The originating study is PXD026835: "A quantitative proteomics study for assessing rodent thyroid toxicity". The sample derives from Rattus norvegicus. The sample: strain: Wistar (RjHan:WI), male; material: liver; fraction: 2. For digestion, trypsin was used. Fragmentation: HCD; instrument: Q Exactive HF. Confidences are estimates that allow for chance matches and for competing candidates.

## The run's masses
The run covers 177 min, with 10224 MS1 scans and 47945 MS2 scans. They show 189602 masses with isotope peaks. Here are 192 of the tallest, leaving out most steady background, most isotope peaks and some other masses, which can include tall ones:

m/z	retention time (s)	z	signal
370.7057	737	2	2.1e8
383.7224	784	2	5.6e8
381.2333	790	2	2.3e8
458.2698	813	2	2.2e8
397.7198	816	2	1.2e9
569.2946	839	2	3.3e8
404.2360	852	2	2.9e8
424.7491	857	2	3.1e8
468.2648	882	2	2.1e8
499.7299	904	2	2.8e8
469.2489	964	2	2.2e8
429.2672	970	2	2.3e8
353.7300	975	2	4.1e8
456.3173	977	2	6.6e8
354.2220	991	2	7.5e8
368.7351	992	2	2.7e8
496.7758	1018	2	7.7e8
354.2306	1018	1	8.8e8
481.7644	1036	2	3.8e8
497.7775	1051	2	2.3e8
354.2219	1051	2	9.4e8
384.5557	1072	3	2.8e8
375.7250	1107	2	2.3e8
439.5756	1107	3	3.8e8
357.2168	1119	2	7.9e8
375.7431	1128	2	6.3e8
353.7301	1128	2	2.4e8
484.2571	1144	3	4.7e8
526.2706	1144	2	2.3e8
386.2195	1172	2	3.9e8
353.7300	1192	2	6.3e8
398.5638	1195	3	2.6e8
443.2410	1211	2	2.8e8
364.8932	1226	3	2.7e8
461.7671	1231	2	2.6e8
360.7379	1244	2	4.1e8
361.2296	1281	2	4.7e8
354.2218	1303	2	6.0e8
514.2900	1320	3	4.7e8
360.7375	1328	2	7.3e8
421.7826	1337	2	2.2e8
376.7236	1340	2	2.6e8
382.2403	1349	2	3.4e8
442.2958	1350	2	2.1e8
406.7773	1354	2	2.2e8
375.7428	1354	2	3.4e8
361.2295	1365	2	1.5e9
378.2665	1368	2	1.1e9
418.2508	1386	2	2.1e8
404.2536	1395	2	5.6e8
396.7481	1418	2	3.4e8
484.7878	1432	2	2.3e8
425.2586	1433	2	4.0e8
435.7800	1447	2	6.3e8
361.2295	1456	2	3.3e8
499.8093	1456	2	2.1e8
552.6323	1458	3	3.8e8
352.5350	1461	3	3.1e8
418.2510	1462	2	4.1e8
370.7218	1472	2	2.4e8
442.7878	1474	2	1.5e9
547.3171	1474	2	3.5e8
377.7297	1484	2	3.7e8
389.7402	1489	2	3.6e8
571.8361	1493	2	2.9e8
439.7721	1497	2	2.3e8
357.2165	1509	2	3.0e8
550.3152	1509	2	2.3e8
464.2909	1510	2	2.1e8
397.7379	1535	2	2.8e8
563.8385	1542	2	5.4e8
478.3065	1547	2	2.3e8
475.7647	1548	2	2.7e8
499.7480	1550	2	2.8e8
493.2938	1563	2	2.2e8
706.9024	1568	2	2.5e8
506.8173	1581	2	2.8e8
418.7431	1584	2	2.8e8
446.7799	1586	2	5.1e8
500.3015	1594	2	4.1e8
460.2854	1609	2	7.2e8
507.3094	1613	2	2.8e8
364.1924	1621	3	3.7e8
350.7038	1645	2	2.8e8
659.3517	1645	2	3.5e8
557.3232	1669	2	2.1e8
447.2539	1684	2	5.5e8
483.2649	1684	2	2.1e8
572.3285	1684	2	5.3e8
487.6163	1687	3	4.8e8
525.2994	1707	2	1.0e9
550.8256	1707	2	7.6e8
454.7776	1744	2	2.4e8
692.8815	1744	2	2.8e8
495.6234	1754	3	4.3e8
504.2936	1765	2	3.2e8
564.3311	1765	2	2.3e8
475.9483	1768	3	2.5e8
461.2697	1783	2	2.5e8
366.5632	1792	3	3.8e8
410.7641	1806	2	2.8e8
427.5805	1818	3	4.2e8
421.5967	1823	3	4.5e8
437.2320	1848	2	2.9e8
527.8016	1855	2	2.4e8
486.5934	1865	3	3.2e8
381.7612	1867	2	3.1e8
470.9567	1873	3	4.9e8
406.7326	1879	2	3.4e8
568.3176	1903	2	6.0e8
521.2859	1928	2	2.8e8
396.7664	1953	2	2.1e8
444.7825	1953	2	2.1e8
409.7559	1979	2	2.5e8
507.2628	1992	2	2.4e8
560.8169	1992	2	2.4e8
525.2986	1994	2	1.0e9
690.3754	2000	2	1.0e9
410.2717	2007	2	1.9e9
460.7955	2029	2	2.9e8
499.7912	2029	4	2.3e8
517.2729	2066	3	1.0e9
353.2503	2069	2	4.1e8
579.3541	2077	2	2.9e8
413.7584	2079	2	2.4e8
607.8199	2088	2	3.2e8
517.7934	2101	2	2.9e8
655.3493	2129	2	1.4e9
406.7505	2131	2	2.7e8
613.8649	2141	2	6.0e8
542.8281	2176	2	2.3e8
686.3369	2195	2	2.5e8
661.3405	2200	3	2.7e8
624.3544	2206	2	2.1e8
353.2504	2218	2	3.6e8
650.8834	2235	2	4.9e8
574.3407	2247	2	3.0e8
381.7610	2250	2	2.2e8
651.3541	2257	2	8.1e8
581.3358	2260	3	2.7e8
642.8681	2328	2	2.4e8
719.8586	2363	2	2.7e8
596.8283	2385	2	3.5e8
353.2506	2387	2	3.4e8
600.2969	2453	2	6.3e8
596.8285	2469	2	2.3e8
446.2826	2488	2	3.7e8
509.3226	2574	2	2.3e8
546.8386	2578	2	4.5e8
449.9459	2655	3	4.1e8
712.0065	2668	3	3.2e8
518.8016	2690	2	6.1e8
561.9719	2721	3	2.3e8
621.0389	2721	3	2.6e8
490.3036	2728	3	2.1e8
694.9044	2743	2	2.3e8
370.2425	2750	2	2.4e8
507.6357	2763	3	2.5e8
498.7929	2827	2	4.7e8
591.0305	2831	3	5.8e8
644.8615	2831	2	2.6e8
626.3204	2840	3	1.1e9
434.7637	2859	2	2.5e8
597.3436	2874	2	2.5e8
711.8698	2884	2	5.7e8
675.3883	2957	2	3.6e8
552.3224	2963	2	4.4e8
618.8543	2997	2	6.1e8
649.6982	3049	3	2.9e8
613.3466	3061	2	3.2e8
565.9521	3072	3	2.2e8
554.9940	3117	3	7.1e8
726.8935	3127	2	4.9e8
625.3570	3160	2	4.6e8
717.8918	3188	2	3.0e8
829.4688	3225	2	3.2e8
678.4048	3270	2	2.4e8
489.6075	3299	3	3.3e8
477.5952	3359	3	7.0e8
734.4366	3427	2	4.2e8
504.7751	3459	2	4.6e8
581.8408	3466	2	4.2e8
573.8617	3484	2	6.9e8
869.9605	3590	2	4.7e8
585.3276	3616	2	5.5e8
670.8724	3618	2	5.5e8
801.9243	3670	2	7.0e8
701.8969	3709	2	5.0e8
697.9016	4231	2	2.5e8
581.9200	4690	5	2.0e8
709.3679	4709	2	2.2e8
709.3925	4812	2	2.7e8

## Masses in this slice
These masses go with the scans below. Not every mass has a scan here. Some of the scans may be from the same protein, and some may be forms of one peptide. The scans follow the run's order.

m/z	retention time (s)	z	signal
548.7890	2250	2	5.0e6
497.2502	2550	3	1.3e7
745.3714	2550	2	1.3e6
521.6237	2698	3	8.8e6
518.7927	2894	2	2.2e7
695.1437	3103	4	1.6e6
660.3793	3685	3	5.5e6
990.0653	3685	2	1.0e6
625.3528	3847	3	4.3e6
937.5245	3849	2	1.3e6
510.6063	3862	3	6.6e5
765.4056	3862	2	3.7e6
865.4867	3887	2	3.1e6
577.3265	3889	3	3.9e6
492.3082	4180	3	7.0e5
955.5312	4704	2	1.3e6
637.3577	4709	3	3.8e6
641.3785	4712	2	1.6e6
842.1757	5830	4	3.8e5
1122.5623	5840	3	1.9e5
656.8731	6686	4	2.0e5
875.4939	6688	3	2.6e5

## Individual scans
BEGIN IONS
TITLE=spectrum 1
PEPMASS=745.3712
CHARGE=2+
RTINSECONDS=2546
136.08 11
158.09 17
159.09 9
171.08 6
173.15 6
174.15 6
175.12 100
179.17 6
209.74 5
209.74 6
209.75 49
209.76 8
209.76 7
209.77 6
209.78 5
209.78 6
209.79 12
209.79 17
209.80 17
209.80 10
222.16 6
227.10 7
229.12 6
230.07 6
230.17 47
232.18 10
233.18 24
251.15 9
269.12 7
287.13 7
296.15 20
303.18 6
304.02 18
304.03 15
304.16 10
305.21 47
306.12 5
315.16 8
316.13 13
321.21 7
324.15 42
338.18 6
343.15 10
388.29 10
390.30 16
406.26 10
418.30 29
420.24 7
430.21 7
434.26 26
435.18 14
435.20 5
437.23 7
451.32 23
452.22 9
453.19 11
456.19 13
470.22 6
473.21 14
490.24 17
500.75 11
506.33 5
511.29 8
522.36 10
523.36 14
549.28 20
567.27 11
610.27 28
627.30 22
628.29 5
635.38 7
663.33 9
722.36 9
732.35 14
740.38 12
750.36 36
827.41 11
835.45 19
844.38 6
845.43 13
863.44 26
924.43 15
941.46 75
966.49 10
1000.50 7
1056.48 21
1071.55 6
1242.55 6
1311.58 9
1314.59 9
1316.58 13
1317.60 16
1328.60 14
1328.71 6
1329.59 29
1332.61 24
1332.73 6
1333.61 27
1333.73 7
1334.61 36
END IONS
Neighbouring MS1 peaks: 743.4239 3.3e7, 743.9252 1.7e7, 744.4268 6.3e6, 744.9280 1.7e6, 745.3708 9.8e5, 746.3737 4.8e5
Best candidate: [+304.2071]-EDNSIHWER
Assignment confidence: 99%
Peak labels:
| m/z | ion |
|---|---|
| 175.12 | y1 |
| 941.46 | y7 |
| 305.21 | whole tag |
| 750.36 | b4 |
| 610.27 | y4-NH3 |
| 863.44 | b5 |
| 434.26 | b1 |
| 627.30 | y4 |
| 1056.48 | y8 |
| 549.28 | b2 |
| 835.45 | a5 |
| 158.09 | y1-NH3 |
| 490.24 | y3 |
| 924.43 | y7-NH3 |
| 473.21 | y3-NH3 |
| 435.18 | internal-HWE-H2O |
| 732.35 | b4-H2O |
| 845.43 | b5-H2O |
| 740.38 | y5 |
| 827.41 | y6 |
| 500.75 | b6 2+ |
| 453.19 | internal-HWE |
| 304.16 | y2 |
| 406.26 | a1 |
| 663.33 | b3 |
| 722.36 | a4 |
| 452.22 | internal-NSIH |
| 159.09 | W immonium |
| 315.16 | internal-NSI |
| 287.13 | y2-NH3 |
| 437.23 | internal-IHW |
| 1000.50 | b6 |
| 338.18 | internal-SIH |

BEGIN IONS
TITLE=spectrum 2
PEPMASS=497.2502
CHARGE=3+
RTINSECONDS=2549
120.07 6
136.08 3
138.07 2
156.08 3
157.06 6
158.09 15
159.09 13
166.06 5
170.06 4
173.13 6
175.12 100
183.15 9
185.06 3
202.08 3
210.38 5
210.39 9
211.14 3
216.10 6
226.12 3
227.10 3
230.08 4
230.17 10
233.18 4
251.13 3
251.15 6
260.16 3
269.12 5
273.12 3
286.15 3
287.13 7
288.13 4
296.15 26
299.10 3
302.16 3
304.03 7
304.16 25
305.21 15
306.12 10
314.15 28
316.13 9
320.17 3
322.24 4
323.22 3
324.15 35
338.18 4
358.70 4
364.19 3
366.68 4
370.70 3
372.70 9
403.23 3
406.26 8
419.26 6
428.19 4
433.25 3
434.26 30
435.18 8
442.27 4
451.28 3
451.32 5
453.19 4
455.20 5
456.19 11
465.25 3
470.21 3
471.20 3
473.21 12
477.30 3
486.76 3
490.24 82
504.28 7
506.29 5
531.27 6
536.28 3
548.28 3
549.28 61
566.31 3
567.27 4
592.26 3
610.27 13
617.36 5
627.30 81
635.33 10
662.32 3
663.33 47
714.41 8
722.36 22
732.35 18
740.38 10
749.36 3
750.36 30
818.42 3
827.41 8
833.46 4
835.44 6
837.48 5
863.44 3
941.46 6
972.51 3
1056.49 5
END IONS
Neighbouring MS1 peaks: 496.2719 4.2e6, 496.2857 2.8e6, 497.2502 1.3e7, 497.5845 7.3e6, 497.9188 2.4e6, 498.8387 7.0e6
The same neutral mass as scan 1, in a different charge state and at about the same time. Recurring here: scan 1's y1, y2, y3, y4, y5, y6, y7 and y8.
Best candidate: [+304.2071]-EDNSIHWER
Assignment confidence: 99%
Peak labels:
| m/z | ion |
|---|---|
| 175.12 | y1 |
| 490.24 | y3 |
| 627.30 | y4 |
| 549.28 | b2 |
| 663.33 | b3 |
| 324.15 | internal-HW |
| 750.36 | b4 |
| 434.26 | b1 |
| 314.15 | y4 2+ |
| 296.15 | internal-HW-CO |
| 304.16 | y2 |
| 722.36 | a4 |
| 732.35 | b4-H2O |
| 305.21 | whole tag |
| 158.09 | y1-NH3 |
| 610.27 | y4-NH3 |
| 159.09 | W immonium |
| 473.21 | y3-NH3 |
| 740.38 | y5 |
| 635.33 | a3 |
| 316.13 | internal-WE |
| 406.26 | a1 |
| 827.41 | y6 |
| 435.18 | internal-HWE-H2O |
| 287.13 | y2-NH3 |
| 251.15 | internal-IH |
| 941.46 | y7 |
| 531.27 | b2-H2O |
| 835.44 | a5 |
| 1056.49 | y8 |
| 338.18 | internal-SIH |
| 288.13 | internal-WE-CO |
| 453.19 | internal-HWE |
| 230.08 | internal-DN |
| 320.17 | internal-SIH-H2O |
| 286.15 | y2-H2O |
| 370.70 | y5 2+ |
| 863.44 | b5 |
| 202.08 | internal-NS |

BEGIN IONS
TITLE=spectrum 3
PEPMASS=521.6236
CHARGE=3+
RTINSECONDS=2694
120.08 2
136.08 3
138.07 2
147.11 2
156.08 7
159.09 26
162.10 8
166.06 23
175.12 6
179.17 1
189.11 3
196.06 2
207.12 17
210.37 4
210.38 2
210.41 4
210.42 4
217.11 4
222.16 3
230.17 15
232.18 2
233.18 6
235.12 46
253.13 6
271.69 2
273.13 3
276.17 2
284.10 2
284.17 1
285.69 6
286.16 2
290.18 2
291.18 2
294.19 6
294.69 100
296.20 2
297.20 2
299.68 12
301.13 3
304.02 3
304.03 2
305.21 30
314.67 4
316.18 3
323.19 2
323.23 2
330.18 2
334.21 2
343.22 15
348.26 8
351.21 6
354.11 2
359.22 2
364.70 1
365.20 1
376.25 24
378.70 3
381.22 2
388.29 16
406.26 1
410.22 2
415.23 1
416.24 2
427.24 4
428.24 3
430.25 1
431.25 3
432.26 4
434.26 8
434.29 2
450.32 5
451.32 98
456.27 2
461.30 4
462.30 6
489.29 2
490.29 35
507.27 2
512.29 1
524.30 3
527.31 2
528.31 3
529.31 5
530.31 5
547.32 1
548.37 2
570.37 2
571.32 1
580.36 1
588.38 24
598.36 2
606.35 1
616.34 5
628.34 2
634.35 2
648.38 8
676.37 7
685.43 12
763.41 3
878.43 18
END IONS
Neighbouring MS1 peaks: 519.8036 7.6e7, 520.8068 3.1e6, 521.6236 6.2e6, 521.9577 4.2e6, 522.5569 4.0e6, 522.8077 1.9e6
Best candidate: [+304.2071]-ANWSDPHK[+304.2071]
Assignment confidence: 99%
Peak labels:
| m/z | ion |
|---|---|
| 294.69 | y2 2+ |
| 451.32 | y1 |
| 235.12 | internal-PH |
| 490.29 | b2 |
| 305.21 | whole tag |
| 159.09 | W immonium |
| 376.25 | b1 |
| 588.38 | y2 |
| 878.43 | b5 |
| 207.12 | internal-PH-CO |
| 343.22 | y3 2+ |
| 685.43 | y3 |
| 648.38 | a3 |
| 348.26 | a1 |
| 676.37 | b3 |
| 462.30 | a2 |
| 273.13 | internal-NW-CO |
| 763.41 | b4 |
| 301.13 | internal-NW |
| 434.29 | y1-NH3 |
| 570.37 | y2-H2O |

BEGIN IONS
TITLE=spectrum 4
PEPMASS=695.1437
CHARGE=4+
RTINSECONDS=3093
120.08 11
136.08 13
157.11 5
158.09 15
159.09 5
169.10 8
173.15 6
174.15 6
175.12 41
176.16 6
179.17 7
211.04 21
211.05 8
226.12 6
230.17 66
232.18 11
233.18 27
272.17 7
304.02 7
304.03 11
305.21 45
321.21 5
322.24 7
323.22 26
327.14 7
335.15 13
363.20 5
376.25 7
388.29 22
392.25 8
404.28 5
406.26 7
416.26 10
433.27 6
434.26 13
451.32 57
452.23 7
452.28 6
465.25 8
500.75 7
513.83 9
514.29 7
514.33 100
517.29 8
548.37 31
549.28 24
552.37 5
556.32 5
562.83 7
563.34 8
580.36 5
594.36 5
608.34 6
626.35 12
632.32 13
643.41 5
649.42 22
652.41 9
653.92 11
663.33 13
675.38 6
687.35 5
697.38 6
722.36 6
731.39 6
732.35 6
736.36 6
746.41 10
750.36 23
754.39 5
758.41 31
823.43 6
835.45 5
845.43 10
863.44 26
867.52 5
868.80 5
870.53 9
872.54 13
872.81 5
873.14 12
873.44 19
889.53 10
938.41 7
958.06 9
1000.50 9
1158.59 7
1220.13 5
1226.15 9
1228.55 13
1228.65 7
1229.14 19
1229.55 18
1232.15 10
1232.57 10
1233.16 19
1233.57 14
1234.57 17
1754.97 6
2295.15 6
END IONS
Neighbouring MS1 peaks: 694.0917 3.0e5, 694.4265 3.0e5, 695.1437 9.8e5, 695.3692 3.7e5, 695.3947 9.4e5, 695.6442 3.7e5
Against scan 2, the neutral mass is about 1287.82 Da heavier. Shared peaks include that scan's b1, b2, b3, b4 and b5. Shifted by that mass, divided by the ion's charge: scan 2's y4 2+ to 958.06 (y10 2+ here).
Best candidate: [+304.2071]-EDNSIHWERPQK[+304.2071]PTK[+304.2071]
Assignment confidence: 99%
Peak labels:
| m/z | ion |
|---|---|
| 451.32 | y1 |
| 305.21 | whole tag |
| 863.44 | b5 |
| 549.28 | b2 |
| 750.36 | b4 |
| 649.42 | y3 |
| 434.26 | b1 |
| 663.33 | b3 |
| 653.92 | y6 2+ |
| 889.53 | y9 2+ |
| 845.43 | b5-H2O |
| 958.06 | y10 2+ |
| 1000.50 | b6 |
| 500.75 | b6 2+ |
| 406.26 | a1 |
| 452.23 | internal-NSIH |
| 736.36 | b9 2+ |
| 732.35 | b4-H2O |
| 722.36 | a4 |
| 552.37 | y2 |
| 835.45 | a5 |
| 159.09 | W immonium |

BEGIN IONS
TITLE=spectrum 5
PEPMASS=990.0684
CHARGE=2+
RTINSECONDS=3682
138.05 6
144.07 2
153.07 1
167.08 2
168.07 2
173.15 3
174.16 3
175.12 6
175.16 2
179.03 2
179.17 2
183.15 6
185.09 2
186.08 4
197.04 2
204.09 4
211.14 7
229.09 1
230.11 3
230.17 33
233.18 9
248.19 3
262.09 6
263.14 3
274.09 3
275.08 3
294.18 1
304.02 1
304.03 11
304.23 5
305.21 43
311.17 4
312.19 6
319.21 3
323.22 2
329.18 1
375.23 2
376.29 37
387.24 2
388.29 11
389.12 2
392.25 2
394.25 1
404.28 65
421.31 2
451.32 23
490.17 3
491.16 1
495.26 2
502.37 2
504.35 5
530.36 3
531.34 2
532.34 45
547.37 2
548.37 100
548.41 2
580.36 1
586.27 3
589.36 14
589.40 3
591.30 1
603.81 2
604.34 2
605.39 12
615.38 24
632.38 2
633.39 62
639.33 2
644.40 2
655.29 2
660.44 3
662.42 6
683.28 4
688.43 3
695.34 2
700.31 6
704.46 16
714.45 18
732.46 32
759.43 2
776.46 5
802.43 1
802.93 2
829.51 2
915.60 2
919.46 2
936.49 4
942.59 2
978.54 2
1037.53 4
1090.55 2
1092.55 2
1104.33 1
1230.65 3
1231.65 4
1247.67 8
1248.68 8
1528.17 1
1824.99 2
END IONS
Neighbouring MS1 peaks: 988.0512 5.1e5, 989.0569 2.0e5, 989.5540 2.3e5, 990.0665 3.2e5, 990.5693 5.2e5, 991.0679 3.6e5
Best candidate: [+304.2071]-VQTVPLTC[+57.0215]NNPK[+304.2071]
Assignment confidence: 99%
Peak labels:
| m/z | ion |
|---|---|
| 548.37 | y2 |
| 404.28 | b1 |
| 633.39 | b3 |
| 532.34 | b2 |
| 305.21 | whole tag |
| 376.29 | a1 |
| 732.46 | b4 |
| 615.38 | b3-H2O |
| 451.32 | y1 |
| 714.45 | b4-H2O |
| 704.46 | a4 |
| 605.39 | a3 |
| 1248.68 | y8 isotope |
| 1247.67 | y8 |
| 211.14 | internal-PL |
| 662.42 | y3 |
| 312.19 | internal-PLT |
| 262.09 | internal-TC[+57.0215] |
| 183.15 | internal-PL-CO |
| 700.31 | internal-PLTC[+57.0215]NN |
| 504.35 | a2 |
| 776.46 | y4 |
| 936.49 | y5 |
| 311.17 | internal-QTV-H2O |
| 1037.53 | y6 |
| 1231.65 | y8-NH3 isotope |
| 490.17 | internal-TC[+57.0215]NN |
| 530.36 | y2-H2O |
| 1230.65 | y8-NH3 |
| 586.27 | internal-PLTC[+57.0215]N |
| 230.11 | internal-QT |
| 275.08 | internal-C[+57.0215]N |
| 389.12 | internal-C[+57.0215]NN |
| 829.51 | b5 |
| 919.46 | y5-NH3 |
| 759.43 | y4-NH3 |
| 942.59 | b6 |
| 644.40 | y3-H2O |
| 294.18 | internal-PLT-H2O |
| 329.18 | internal-QTV |
| 229.09 | internal-NN |

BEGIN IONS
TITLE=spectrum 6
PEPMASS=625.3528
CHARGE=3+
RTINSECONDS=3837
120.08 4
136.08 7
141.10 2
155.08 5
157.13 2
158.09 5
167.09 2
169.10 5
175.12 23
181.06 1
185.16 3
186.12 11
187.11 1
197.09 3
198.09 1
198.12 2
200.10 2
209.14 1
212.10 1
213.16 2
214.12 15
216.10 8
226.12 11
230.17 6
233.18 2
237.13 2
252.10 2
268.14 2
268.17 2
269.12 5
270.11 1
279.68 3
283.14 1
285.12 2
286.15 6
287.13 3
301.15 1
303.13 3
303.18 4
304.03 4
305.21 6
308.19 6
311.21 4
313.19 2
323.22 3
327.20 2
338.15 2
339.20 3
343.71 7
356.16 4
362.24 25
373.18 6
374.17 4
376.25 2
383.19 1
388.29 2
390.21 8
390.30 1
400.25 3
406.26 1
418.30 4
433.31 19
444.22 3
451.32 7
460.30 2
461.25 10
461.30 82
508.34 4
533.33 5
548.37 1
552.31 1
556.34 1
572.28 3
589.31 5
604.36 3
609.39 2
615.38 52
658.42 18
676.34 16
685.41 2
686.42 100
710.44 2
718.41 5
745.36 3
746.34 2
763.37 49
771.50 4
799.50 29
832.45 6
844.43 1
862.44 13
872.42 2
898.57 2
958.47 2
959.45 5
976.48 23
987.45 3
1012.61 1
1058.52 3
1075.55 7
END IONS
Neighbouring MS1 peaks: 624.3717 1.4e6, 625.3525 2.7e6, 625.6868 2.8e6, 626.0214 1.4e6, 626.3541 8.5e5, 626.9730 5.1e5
Best candidate: [+304.2071]-GVPGAIVNVSSQASQR
Assignment confidence: 99%
Peak labels:
| m/z | ion |
|---|---|
| 686.42 | b5 |
| 461.30 | b2 |
| 615.38 | b4 |
| 763.37 | y7 |
| 799.50 | b6 |
| 362.24 | b1 |
| 175.12 | y1 |
| 976.48 | y9 |
| 433.31 | a2 |
| 658.42 | a5 |
| 676.34 | y6 |
| 214.12 | internal-VN |
| 862.44 | y8 |
| 186.12 | internal-VN-CO |
| 226.12 | internal-PGA |
| 461.25 | y4 |
| 216.10 | internal-SQ |
| 390.21 | y3 |
| 1075.55 | y10 |
| 286.15 | y2-NH3 |
| 305.21 | whole tag |
| 373.18 | y3-NH3 |
| 589.31 | y5 |
| 155.08 | internal-PG |
| 158.09 | y1-NH3 |
| 169.10 | internal-VS-H2O |
| 269.12 | internal-SQA-H2O |
| 959.45 | y9-NH3 |
| 771.50 | a6 |
| 303.18 | y2 |
| 374.17 | internal-SSQA |
| 572.28 | y5-NH3 |
| 745.36 | y7-H2O |
| 287.13 | internal-SQA |
| 444.22 | y4-NH3 |
| 1058.52 | y10-NH3 |
| 185.16 | internal-IV-CO |
| 339.20 | internal-PGAI |
| 303.13 | internal-SSQ |
| 898.57 | b7 |
| 285.12 | internal-SSQ-H2O |
| 327.20 | internal-IVN |
| 213.16 | internal-IV |
| 958.47 | y9-H2O |
| 313.19 | internal-VNV |
| 200.10 | internal-QA |
| 746.34 | y7-NH3 |
| 301.15 | internal-NVS |
| 1012.61 | b8 |
| 187.11 | internal-VS |
| 552.31 | internal-PGAIVN |
| 283.14 | internal-NVS-H2O |
| 844.43 | y8-H2O |
| 198.09 | internal-SQ-H2O |

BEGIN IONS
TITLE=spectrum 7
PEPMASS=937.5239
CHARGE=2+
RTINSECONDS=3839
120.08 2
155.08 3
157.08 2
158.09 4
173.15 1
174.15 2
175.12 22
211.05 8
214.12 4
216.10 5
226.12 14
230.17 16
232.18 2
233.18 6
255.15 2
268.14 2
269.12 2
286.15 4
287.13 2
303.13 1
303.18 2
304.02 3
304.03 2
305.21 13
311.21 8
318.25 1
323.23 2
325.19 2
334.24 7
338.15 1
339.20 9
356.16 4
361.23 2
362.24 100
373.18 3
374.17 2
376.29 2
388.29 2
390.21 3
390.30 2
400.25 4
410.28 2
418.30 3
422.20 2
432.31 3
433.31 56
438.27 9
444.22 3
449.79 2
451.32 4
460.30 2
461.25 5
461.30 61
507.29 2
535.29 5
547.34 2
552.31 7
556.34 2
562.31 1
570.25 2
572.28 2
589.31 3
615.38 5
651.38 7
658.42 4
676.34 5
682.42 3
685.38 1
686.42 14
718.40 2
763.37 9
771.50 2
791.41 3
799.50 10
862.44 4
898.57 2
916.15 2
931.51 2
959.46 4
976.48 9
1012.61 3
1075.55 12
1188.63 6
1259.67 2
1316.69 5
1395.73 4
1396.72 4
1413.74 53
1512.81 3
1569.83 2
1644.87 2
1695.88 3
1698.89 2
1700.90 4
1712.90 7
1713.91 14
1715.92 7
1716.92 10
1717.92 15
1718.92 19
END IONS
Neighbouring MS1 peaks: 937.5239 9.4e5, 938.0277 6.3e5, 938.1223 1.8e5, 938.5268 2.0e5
The same neutral mass as scan 6, in a different charge state and at about the same time. Shared peaks include scan 6's y3, y4, y5, y6, y7, y8, y9 and y10.
Best candidate: [+304.2071]-GVPGAIVNVSSQASQR
Assignment confidence: 99%
Peak labels:
| m/z | ion |
|---|---|
| 362.24 | b1 |
| 461.30 | b2 |
| 433.31 | a2 |
| 1413.74 | y14 |
| 175.12 | y1 |
| 686.42 | b5 |
| 226.12 | internal-PGA |
| 305.21 | whole tag |
| 1075.55 | y10 |
| 799.50 | b6 |
| 976.48 | y9 |
| 339.20 | internal-PGAI |
| 763.37 | y7 |
| 438.27 | internal-PGAIV |
| 334.24 | a1 |
| 552.31 | internal-PGAIVN |
| 1188.63 | y11 |
| 615.38 | b4 |
| 1316.69 | y13 |
| 676.34 | y6 |
| 461.25 | y4 |
| 216.10 | internal-SQ |
| 862.44 | y8 |
| 158.09 | y1-NH3 |
| 214.12 | internal-VN |
| 959.46 | y9-NH3 |
| 286.15 | y2-NH3 |
| 1396.72 | y14-NH3 |
| 658.42 | a5 |
| 1395.73 | y14-H2O |
| 589.31 | y5 |
| 1512.81 | y15 |
| 390.21 | y3 |
| 155.08 | internal-PG |
| 373.18 | y3-NH3 |
| 444.22 | y4-NH3 |
| 1012.61 | b8 |
| 287.13 | internal-SQA |
| 269.12 | internal-SQA-H2O |
| 1259.67 | y12 |
| 325.19 | internal-VPGA |
| 374.17 | internal-SSQA |
| 898.57 | b7 |
| 771.50 | a6 |
| 572.28 | y5-NH3 |
| 303.18 | y2 |
| 303.13 | internal-SSQ |

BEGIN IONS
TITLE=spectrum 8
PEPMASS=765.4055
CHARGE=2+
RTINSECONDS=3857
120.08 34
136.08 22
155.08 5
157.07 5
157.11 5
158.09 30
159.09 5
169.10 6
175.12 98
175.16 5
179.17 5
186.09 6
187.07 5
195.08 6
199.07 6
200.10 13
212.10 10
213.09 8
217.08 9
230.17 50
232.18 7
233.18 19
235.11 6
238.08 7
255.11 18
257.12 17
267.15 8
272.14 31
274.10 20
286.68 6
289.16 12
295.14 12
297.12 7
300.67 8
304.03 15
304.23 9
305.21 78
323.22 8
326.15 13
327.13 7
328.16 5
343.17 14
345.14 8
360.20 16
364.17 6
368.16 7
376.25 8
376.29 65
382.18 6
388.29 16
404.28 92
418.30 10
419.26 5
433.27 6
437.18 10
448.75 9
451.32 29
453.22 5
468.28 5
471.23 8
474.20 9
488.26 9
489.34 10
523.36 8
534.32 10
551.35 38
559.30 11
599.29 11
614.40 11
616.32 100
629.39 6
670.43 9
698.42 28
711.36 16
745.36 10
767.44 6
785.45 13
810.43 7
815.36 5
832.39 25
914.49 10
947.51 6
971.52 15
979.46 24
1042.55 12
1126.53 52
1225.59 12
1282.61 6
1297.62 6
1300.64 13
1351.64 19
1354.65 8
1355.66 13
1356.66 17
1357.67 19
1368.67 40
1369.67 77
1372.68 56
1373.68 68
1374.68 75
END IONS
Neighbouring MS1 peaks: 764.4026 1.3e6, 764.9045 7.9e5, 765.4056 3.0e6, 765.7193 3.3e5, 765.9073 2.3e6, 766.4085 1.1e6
Best candidate: [+304.2071]-VFFSEGAQANR
Assignment confidence: 99%
Peak labels:
| m/z | ion |
|---|---|
| 616.32 | y6 |
| 175.12 | y1 |
| 404.28 | b1 |
| 305.21 | whole tag |
| 376.29 | a1 |
| 1126.53 | y10 |
| 551.35 | b2 |
| 120.08 | F immonium |
| 272.14 | y2-NH3 |
| 158.09 | y1-NH3 |
| 698.42 | b3 |
| 832.39 | y8 |
| 979.46 | y9 |
| 274.10 | internal-SEG |
| 257.12 | internal-GAQ |
| 360.20 | y3 |
| 971.52 | b6 |
| 343.17 | y3-NH3 |
| 200.10 | internal-AQ |
| 785.45 | b4 |
| 1042.55 | b7 |
| 289.16 | y2 |
| 295.14 | internal-FF |
| 559.30 | y5 |
| 599.29 | y6-NH3 |
| 914.49 | b5 |
| 745.36 | y7 |
| 670.43 | a3 |
| 217.08 | internal-SE |
| 488.26 | y4 |
| 267.15 | internal-FF-CO |
| 471.23 | y4-NH3 |
| 523.36 | a2 |
| 345.14 | internal-SEGA |
| 364.17 | internal-FFS-H2O |
| 767.44 | b4-H2O |
| 235.11 | internal-FS |
| 186.09 | internal-AN |
| 199.07 | internal-SE-H2O |
| 382.18 | internal-FFS |
| 328.16 | internal-GAQA |
| 815.36 | y8-NH3 |
| 157.11 | y1-H2O |
| 187.07 | internal-EG |

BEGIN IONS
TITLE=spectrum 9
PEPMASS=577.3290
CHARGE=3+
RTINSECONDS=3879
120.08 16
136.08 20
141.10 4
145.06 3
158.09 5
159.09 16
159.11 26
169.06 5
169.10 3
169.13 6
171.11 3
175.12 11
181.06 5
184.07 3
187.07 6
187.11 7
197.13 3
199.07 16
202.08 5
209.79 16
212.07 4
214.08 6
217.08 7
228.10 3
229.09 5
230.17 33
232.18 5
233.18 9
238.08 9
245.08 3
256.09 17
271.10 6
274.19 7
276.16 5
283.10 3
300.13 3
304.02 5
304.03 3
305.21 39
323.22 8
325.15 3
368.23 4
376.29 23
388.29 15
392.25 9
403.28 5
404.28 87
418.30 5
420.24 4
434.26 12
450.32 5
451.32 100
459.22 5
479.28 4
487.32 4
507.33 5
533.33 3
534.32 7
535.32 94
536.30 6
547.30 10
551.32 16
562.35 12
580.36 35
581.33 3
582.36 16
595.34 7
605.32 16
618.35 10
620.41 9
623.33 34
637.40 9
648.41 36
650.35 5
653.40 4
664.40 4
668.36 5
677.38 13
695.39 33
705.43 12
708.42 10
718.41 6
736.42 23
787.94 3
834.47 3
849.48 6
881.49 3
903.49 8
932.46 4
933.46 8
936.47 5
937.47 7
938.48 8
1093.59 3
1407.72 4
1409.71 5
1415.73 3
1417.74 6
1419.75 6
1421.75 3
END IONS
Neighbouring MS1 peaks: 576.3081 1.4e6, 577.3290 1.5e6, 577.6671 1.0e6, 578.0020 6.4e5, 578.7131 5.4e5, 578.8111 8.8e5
Best candidate: [+304.2071]-SSGSLLNNAMK[+304.2071]
Assignment confidence: 99%
Peak labels:
| m/z | ion |
|---|---|
| 451.32 | y1 |
| 305.21 | whole tag |
| 623.33 | b4 |
| 736.42 | b5 |
| 605.32 | b4-H2O |
| 582.36 | y2 |
| 708.42 | a5 |
| 392.25 | b1 |
| 595.34 | a4 |
| 536.30 | b3 |
| 718.41 | b5-H2O |
| 653.40 | y3 |
| 479.28 | b2 |
| 881.49 | y5 |

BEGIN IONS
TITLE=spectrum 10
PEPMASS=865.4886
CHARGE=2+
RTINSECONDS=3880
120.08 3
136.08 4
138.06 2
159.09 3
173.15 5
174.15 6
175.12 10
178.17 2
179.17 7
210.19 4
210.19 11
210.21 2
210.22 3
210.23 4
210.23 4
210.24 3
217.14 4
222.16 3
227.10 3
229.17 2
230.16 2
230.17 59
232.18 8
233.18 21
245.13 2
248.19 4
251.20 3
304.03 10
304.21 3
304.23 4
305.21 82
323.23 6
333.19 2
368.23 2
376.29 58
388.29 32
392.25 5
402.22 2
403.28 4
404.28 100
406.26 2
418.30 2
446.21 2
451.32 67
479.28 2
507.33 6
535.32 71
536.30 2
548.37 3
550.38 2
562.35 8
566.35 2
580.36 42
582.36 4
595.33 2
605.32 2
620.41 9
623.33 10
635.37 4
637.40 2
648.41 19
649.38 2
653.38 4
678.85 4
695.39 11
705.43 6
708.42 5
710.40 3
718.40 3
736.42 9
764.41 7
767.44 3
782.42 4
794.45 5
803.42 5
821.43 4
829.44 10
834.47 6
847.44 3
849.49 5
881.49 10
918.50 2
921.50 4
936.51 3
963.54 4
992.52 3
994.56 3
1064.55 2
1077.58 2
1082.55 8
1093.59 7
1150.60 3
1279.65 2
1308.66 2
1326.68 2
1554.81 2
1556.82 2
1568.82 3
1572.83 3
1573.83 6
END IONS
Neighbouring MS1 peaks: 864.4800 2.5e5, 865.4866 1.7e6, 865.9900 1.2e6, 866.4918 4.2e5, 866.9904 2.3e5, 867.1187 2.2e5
The same neutral mass as scan 9, at another charge and at about the same time. Shared peaks include that scan's b1, b2, b3, b4, b5, y1, y2 and y5.
Best candidate: [+304.2071]-SSGSLLNNAMK[+304.2071]
Assignment confidence: 90%
Peak labels:
| m/z | ion |
|---|---|
| 305.21 | whole tag |
| 451.32 | y1 |
| 623.33 | b4 |
| 881.49 | y5 |
| 736.42 | b5 |
| 849.49 | b6 |
| 392.25 | b1 |
| 708.42 | a5 |
| 963.54 | b7 |
| 582.36 | y2 |
| 994.56 | y6 |
| 718.40 | b5-H2O |
| 767.44 | y4 |
| 536.30 | b3 |
| 479.28 | b2 |
| 1279.65 | b10 |
| 605.32 | b4-H2O |
| 595.33 | a4 |
| 1077.58 | b8 |

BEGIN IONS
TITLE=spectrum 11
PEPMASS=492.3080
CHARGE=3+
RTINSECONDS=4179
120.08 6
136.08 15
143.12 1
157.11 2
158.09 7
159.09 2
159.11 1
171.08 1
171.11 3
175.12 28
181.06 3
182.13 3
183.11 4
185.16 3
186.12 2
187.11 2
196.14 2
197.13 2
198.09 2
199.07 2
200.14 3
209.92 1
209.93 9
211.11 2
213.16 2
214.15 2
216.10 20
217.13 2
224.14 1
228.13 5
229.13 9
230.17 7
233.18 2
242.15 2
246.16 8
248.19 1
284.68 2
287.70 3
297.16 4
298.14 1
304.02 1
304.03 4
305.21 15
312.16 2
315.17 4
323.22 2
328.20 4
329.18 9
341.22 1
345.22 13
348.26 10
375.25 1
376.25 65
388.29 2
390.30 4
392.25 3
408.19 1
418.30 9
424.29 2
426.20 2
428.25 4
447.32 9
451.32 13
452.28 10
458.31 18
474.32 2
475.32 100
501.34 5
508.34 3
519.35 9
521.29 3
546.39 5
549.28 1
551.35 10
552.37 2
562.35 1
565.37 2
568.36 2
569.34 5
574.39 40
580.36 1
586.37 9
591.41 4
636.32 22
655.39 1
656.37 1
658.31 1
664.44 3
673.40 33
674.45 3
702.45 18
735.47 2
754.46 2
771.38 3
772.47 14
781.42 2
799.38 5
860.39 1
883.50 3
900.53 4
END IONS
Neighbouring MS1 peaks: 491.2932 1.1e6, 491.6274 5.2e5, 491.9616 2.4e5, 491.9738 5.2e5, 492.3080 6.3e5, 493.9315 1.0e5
Best candidate: [+304.2071]-AVVQVSQIVAR picked at isotope +1
Assignment confidence: 99%
Peak labels:
| m/z | ion |
|---|---|
| 475.32 | b2 |
| 376.25 | b1 |
| 574.39 | b3 |
| 673.40 | y6 |
| 175.12 | y1 |
| 216.10 | internal-SQ |
| 458.31 | y4 |
| 702.45 | b4 |
| 305.21 | whole tag |
| 772.47 | y7 |
| 345.22 | y3 |
| 348.26 | a1 |
| 229.13 | y2-NH3 |
| 447.32 | a2 |
| 586.37 | y5 |
| 329.18 | internal-SQI |
| 246.16 | y2 |
| 158.09 | y1-NH3 |
| 569.34 | y5-NH3 |
| 546.39 | a3 |
| 228.13 | internal-VQ |
| 315.17 | internal-QVS |
| 328.20 | y3-NH3 |
| 900.53 | y8 |
| 297.16 | internal-QVS-H2O |
| 428.25 | internal-VSQI |
| 185.16 | internal-IV-CO |
| 200.14 | internal-VQ-CO |
| 171.11 | internal-VA |
| 883.50 | y8-NH3 |
| 674.45 | a4 |
| 198.09 | internal-SQ-H2O |
| 214.15 | internal-QI-CO |
| 213.16 | internal-IV |
| 242.15 | internal-QI |
| 187.11 | internal-VS |
| 157.11 | y1-H2O |
| 754.46 | y7-H2O |
| 341.22 | internal-QIV |
| 655.39 | y6-H2O |
| 143.12 | internal-VA-CO |
| 656.37 | y6-NH3 |
| 159.11 | internal-VS-CO |

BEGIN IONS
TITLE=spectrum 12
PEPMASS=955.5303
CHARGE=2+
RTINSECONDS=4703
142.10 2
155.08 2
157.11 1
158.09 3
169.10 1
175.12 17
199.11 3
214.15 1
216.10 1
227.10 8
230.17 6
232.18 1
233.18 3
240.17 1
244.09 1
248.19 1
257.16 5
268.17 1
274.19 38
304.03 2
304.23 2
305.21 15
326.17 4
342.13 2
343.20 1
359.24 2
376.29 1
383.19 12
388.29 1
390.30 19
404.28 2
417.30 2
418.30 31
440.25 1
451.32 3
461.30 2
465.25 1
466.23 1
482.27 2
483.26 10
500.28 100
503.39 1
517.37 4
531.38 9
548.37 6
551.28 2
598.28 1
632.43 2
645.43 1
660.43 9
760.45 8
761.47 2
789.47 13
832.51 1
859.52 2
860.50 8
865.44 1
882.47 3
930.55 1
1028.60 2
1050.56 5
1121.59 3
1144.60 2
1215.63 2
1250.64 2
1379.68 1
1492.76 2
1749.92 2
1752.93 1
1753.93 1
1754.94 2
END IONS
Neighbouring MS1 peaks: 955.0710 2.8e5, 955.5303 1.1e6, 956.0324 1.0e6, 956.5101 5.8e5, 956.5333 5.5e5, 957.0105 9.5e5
Best candidate: [+304.2071]-IIEEAPAPGIDPEVR
Assignment confidence: 99%
Peak labels:
| m/z | ion |
|---|---|
| 500.28 | y4 |
| 274.19 | y2 |
| 418.30 | b1 |
| 390.30 | a1 |
| 175.12 | y1 |
| 305.21 | whole tag |
| 789.47 | b4 |
| 383.19 | internal-PGID |
| 483.26 | y4-NH3 |
| 531.38 | b2 |
| 660.43 | b3 |
| 860.50 | b5 |
| 227.10 | internal-PE |
| 257.16 | y2-NH3 |
| 1050.56 | y10 |
| 326.17 | internal-IDP |
| 882.47 | y8 |
| 158.09 | y1-NH3 |
| 1121.59 | y11 |
| 199.11 | internal-PE-CO |
| 761.47 | a4 |
| 1028.60 | b7 |
| 632.43 | a3 |
| 551.28 | internal-PAPGID |
| 1250.64 | y12 |
| 1492.76 | y14 |
| 155.08 | internal-PG |
| 482.27 | y4-H2O |
| 342.13 | internal-DPE |
| 865.44 | y8-NH3 |
| 268.17 | internal-PGI |
| 598.28 | y5-NH3 |
| 1379.68 | y13 |
| 832.51 | a5 |
| 169.10 | internal-AP |
| 503.39 | a2 |
| 157.11 | y1-H2O |

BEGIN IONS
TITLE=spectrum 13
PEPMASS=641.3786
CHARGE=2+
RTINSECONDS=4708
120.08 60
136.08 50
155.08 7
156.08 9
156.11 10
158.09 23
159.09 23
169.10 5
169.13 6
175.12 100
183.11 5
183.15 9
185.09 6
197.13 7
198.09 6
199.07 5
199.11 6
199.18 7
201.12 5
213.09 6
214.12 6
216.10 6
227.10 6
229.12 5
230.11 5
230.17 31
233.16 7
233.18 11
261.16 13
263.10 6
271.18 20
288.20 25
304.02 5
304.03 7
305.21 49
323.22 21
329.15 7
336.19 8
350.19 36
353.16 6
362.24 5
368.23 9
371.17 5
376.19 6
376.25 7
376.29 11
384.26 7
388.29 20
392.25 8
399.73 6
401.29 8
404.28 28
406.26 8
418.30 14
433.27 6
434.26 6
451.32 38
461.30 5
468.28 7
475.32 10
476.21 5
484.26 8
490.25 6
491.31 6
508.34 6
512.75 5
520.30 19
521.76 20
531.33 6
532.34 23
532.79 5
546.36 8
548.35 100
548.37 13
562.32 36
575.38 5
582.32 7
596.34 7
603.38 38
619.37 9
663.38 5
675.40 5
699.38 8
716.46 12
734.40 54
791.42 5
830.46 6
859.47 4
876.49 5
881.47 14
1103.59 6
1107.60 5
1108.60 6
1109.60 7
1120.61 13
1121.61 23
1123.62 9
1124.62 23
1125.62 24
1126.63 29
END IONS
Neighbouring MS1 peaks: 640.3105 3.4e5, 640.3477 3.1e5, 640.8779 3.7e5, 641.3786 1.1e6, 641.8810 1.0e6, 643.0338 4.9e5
Best candidate: [+304.2071]-TNVDFLLR
Assignment confidence: 99%
Peak labels:
| m/z | ion |
|---|---|
| 175.12 | y1 |
| 548.35 | y4 |
| 120.08 | F immonium |
| 734.40 | b4 |
| 305.21 | whole tag |
| 288.20 | y2 |
| 158.09 | y1-NH3 |
| 271.18 | y2-NH3 |
| 520.30 | b2 |
| 881.47 | b5 |
| 619.37 | b3 |
| 406.26 | b1 |
| 401.29 | y3 |
| 384.26 | y3-NH3 |
| 329.15 | internal-NVD |
| 531.33 | y4-NH3 |
| 376.19 | internal-DFL |
| 876.49 | y7 |
| 663.38 | y5 |
| 476.21 | internal-NVDF |
| 859.47 | y7-NH3 |

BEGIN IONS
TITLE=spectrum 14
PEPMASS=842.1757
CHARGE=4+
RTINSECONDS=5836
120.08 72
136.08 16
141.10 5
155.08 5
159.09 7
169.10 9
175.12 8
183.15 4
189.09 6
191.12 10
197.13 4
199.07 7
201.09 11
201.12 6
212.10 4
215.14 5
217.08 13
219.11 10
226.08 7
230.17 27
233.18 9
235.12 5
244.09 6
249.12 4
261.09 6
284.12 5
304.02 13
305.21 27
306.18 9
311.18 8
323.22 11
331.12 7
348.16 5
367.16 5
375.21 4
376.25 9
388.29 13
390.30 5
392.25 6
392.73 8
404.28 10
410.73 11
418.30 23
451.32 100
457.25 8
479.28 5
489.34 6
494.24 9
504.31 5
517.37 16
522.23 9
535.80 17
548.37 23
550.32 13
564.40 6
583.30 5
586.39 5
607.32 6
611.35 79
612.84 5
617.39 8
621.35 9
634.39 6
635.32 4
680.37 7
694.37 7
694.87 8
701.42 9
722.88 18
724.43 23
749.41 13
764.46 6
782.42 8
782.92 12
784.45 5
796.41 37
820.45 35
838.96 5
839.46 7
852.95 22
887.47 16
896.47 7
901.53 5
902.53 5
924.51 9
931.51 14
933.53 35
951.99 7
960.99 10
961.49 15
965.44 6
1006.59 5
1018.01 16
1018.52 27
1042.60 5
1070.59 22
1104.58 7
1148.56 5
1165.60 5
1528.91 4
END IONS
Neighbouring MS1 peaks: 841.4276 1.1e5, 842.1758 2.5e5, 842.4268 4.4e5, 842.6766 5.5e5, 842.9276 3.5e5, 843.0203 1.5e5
Best candidate: [+304.2071]-SSAAQAIHPGYGFLSENMEFAELC[+57.0215]K[+304.2071]
Assignment confidence: 99%
Peak labels:
| m/z | ion |
|---|---|
| 451.32 | y1 |
| 611.35 | y2 |
| 120.08 | F immonium |
| 796.41 | b13 2+ |
| 820.45 | b6 |
| 933.53 | b7 |
| 1018.52 | b17 2+ isotope |
| 305.21 | whole tag |
| 724.43 | y3 |
| 852.95 | b14 2+ |
| 1070.59 | b8 |
| 722.88 | b12 2+ |
| 535.80 | b8 2+ |
| 1018.01 | b17 2+ |
| 887.47 | b15-H2O 2+ |
| 136.08 | Y immonium |
| 961.49 | b16 2+ isotope |
| 749.41 | b5 |
| 550.32 | b3 |
| 217.08 | internal-SE |
| 201.09 | internal-AE |
| 219.11 | internal-FA |
| 960.99 | b16 2+ |
| 191.12 | internal-FA-CO |
| 306.18 | y2 2+ |
| 621.35 | b4 |
| 522.23 | internal-PGYGF |
| 924.51 | y5 |
| 694.87 | b11 2+ isotope |
| 896.47 | b15 2+ |
| 331.12 | internal-SEN |
| 199.07 | internal-SE-H2O |
| 694.37 | b11 2+ |
| 951.99 | b16-H2O 2+ |
| 226.08 | internal-EN-H2O |
| 201.12 | internal-LS |
| 392.25 | b1 |
| 189.09 | internal-SE-CO |
| 261.09 | internal-ME |
| 244.09 | internal-EN |
| 348.16 | internal-EFA |
| 1148.56 | y17 2+ |
| 612.84 | b10 2+ |
| 479.28 | b2 |
| 155.08 | internal-PG |
| 1042.60 | a8 |
| 235.12 | internal-HP |
| 635.32 | internal-PGYGFL |

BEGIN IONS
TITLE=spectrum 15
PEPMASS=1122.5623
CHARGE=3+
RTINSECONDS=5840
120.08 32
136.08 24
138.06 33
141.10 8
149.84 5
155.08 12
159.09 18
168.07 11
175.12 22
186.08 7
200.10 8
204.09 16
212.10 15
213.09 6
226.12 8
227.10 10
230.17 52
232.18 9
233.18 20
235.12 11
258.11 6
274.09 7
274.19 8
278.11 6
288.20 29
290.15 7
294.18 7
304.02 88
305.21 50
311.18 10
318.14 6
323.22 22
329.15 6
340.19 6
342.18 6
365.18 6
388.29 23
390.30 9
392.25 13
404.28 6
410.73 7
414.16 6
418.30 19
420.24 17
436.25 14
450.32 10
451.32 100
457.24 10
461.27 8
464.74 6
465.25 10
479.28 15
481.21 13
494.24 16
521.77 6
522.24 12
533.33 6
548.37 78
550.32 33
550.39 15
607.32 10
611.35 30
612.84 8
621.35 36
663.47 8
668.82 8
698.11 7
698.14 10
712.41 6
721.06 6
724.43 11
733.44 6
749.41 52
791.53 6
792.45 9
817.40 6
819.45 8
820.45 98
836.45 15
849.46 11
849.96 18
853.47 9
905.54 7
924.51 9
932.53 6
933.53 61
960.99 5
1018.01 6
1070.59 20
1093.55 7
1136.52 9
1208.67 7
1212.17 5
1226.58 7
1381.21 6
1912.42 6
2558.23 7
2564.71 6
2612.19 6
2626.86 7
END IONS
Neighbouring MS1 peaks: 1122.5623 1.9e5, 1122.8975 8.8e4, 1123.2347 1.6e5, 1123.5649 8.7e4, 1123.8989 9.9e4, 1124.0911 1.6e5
The same neutral mass as scan 14, in a different charge state and at about the same time. The peaks in common include scan 14's b8, b10 2+, b16 2+, b17 2+, y1, y2, y3 and y5.
Best candidate: [+304.2071]-SSAAQAIHPGYGFLSENMEFAELC[+57.0215]K[+304.2071]
Assignment confidence: 99%
Peak labels:
| m/z | ion |
|---|---|
| 451.32 | y1 |
| 820.45 | b6 |
| 933.53 | b7 |
| 749.41 | b5 |
| 305.21 | whole tag |
| 621.35 | b4 |
| 550.32 | b3 |
| 120.08 | F immonium |
| 611.35 | y2 |
| 136.08 | Y immonium |
| 1070.59 | b8 |
| 836.45 | y4-NH3 |
| 479.28 | b2 |
| 392.25 | b1 |
| 522.24 | internal-PGYGF |
| 724.43 | y3 |
| 924.51 | y5 |
| 853.47 | y4 |
| 792.45 | a6 |
| 461.27 | b2-H2O |
| 612.84 | b10 2+ |
| 905.54 | a7 |
| 1018.01 | b17 2+ |
| 318.14 | internal-PGY |
| 278.11 | internal-GYG |
| 342.18 | internal-AAQA |
| 960.99 | b16 2+ |

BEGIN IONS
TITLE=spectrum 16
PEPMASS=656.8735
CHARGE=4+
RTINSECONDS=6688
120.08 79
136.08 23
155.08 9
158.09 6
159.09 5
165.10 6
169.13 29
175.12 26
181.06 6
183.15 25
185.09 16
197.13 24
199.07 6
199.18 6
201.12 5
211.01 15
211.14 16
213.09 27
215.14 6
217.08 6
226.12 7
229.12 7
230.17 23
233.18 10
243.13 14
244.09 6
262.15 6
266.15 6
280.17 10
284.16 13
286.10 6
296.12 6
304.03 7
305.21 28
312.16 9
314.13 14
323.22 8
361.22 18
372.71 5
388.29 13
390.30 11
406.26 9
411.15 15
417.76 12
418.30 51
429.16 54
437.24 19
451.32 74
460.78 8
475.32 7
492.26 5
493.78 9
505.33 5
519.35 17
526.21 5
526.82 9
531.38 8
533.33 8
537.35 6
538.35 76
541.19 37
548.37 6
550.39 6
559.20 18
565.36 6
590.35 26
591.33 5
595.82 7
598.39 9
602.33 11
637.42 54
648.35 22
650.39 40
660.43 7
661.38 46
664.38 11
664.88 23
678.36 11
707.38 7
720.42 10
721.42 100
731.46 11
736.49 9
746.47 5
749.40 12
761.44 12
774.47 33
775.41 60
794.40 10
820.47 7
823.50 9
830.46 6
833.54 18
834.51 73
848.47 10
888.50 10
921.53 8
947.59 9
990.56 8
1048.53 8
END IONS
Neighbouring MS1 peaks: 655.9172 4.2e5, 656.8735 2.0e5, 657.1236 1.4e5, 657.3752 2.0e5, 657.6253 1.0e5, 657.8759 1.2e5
Best candidate: [+304.2071]-ITMALLESSLPDTDPVVSK[+304.2071]
Assignment confidence: 99%
Peak labels:
| m/z | ion |
|---|---|
| 721.42 | b4 |
| 538.35 | y2 |
| 451.32 | y1 |
| 834.51 | b5 |
| 429.16 | internal-PDTD |
| 637.42 | y3 |
| 418.30 | b1 |
| 650.39 | b3 |
| 305.21 | whole tag |
| 833.54 | y5 |
| 519.35 | b2 |
| 314.13 | internal-PDT |
| 390.30 | a1 |
| 736.49 | y4 |
| 947.59 | b6 |
| 312.16 | internal-DPV |
| 296.12 | internal-PDT-H2O |
| 526.21 | internal-PDTDP |

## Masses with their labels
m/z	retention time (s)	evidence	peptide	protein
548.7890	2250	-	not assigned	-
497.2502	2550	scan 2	[+304.2071]-EDNSIHWER	A1i3 (or a close relative)
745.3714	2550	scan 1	[+304.2071]-EDNSIHWER	A1i3 (or a close relative)
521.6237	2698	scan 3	[+304.2071]-ANWSDPHK[+304.2071]	Dcxr
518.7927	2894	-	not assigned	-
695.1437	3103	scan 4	[+304.2071]-EDNSIHWERPQK[+304.2071]PTK[+304.2071]	A1i3 (or a close relative)
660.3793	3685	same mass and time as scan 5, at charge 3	[+304.2071]-VQTVPLTC[+57.0215]NNPK[+304.2071]	A1i3 (or a close relative)
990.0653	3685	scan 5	[+304.2071]-VQTVPLTC[+57.0215]NNPK[+304.2071]	A1i3 (or a close relative)
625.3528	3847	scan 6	[+304.2071]-GVPGAIVNVSSQASQR	Dcxr
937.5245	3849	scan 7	[+304.2071]-GVPGAIVNVSSQASQR	Dcxr
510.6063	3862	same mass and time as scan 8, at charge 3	[+304.2071]-VFFSEGAQANR	Mccc1
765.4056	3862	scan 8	[+304.2071]-VFFSEGAQANR	Mccc1
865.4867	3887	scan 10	[+304.2071]-SSGSLLNNAMK[+304.2071]	A1i3 (or a close relative)
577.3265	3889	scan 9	[+304.2071]-SSGSLLNNAMK[+304.2071]	A1i3 (or a close relative)
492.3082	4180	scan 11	[+304.2071]-AVVQVSQIVAR picked at isotope +1	Dcxr
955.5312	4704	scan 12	[+304.2071]-IIEEAPAPGIDPEVR	Mccc1
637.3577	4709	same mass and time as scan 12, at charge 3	[+304.2071]-IIEEAPAPGIDPEVR	Mccc1
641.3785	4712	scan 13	[+304.2071]-TNVDFLLR	Mccc1
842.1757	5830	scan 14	[+304.2071]-SSAAQAIHPGYGFLSENMEFAELC[+57.0215]K[+304.2071]	a variant or close relative of Mccc1
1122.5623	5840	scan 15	[+304.2071]-SSAAQAIHPGYGFLSENMEFAELC[+57.0215]K[+304.2071]	a variant or close relative of Mccc1
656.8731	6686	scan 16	[+304.2071]-ITMALLESSLPDTDPVVSK[+304.2071]	A1i3 (or a close relative)
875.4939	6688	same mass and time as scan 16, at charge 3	[+304.2071]-ITMALLESSLPDTDPVVSK[+304.2071]	A1i3 (or a close relative)

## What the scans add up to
- Scans 1, 2, 4, 5, 9, 10 and 16: 5 peptides of Alpha-1-inhibitor 3 (A1i3, P14046). These scans cover residues 1085-1095, 1108-1126, 1180-1194 and 1348-1359 of its 1477 residues. Each could also come from a close relative.
- Scans 3, 6, 7 and 11: 3 peptides of L-xylulose reductase (Dcxr, Q920P0). These scans cover residues 110-120, 126-141 and 189-196 of its 244 residues.
- Scans 8, 12, 13, 14 and 15: 4 peptides of Methylcrotonoyl-CoA carboxylase subunit alpha, mitochondrial (Mccc1, Q5I0C3) or of its close relatives.